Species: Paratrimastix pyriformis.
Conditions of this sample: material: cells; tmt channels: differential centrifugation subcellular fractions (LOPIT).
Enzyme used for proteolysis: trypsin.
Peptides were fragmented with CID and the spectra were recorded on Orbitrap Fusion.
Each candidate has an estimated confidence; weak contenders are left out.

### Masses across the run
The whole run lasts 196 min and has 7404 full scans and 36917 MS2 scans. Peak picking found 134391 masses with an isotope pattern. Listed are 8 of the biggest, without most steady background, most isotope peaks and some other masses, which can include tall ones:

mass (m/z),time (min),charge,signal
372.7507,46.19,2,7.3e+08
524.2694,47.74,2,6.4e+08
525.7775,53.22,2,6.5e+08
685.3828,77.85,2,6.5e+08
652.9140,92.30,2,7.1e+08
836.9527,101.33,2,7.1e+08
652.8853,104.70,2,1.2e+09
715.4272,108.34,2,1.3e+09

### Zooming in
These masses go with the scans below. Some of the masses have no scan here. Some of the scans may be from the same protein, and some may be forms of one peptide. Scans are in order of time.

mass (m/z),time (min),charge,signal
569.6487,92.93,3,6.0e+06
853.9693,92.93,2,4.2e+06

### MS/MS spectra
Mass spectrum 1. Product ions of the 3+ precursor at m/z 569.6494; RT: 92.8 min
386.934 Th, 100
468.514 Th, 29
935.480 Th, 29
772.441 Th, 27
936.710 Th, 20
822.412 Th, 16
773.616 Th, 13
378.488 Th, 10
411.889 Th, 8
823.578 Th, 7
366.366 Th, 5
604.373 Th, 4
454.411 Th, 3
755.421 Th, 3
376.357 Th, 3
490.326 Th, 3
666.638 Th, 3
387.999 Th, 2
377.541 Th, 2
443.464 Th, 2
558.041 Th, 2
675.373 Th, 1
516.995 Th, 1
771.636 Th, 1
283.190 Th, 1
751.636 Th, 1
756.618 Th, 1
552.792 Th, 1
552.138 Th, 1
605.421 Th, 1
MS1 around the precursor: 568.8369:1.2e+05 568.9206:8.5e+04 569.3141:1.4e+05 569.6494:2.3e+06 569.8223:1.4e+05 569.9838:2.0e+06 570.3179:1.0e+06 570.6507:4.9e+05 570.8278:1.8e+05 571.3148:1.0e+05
Proposed sequence: (tmt)-FVDC(cam)AIPANNK(tmt) (99%)
Source protein: Small ribosomal subunit protein uS2 (PAPYR_6278, A0ABQ8UFG5)
Fragment matches: 935.480: b6, 772.441: y5, 822.412: b5, 604.373: y3, 755.421: y5-NH3, 490.326: y2, 675.373: y4

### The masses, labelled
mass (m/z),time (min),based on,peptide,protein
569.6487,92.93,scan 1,(tmt)-FVDC(cam)AIPANNK(tmt),Small ribosomal subunit protein uS2 (A0ABQ8UFG5)
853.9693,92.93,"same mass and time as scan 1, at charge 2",(tmt)-FVDC(cam)AIPANNK(tmt),Small ribosomal subunit protein uS2 (A0ABQ8UFG5)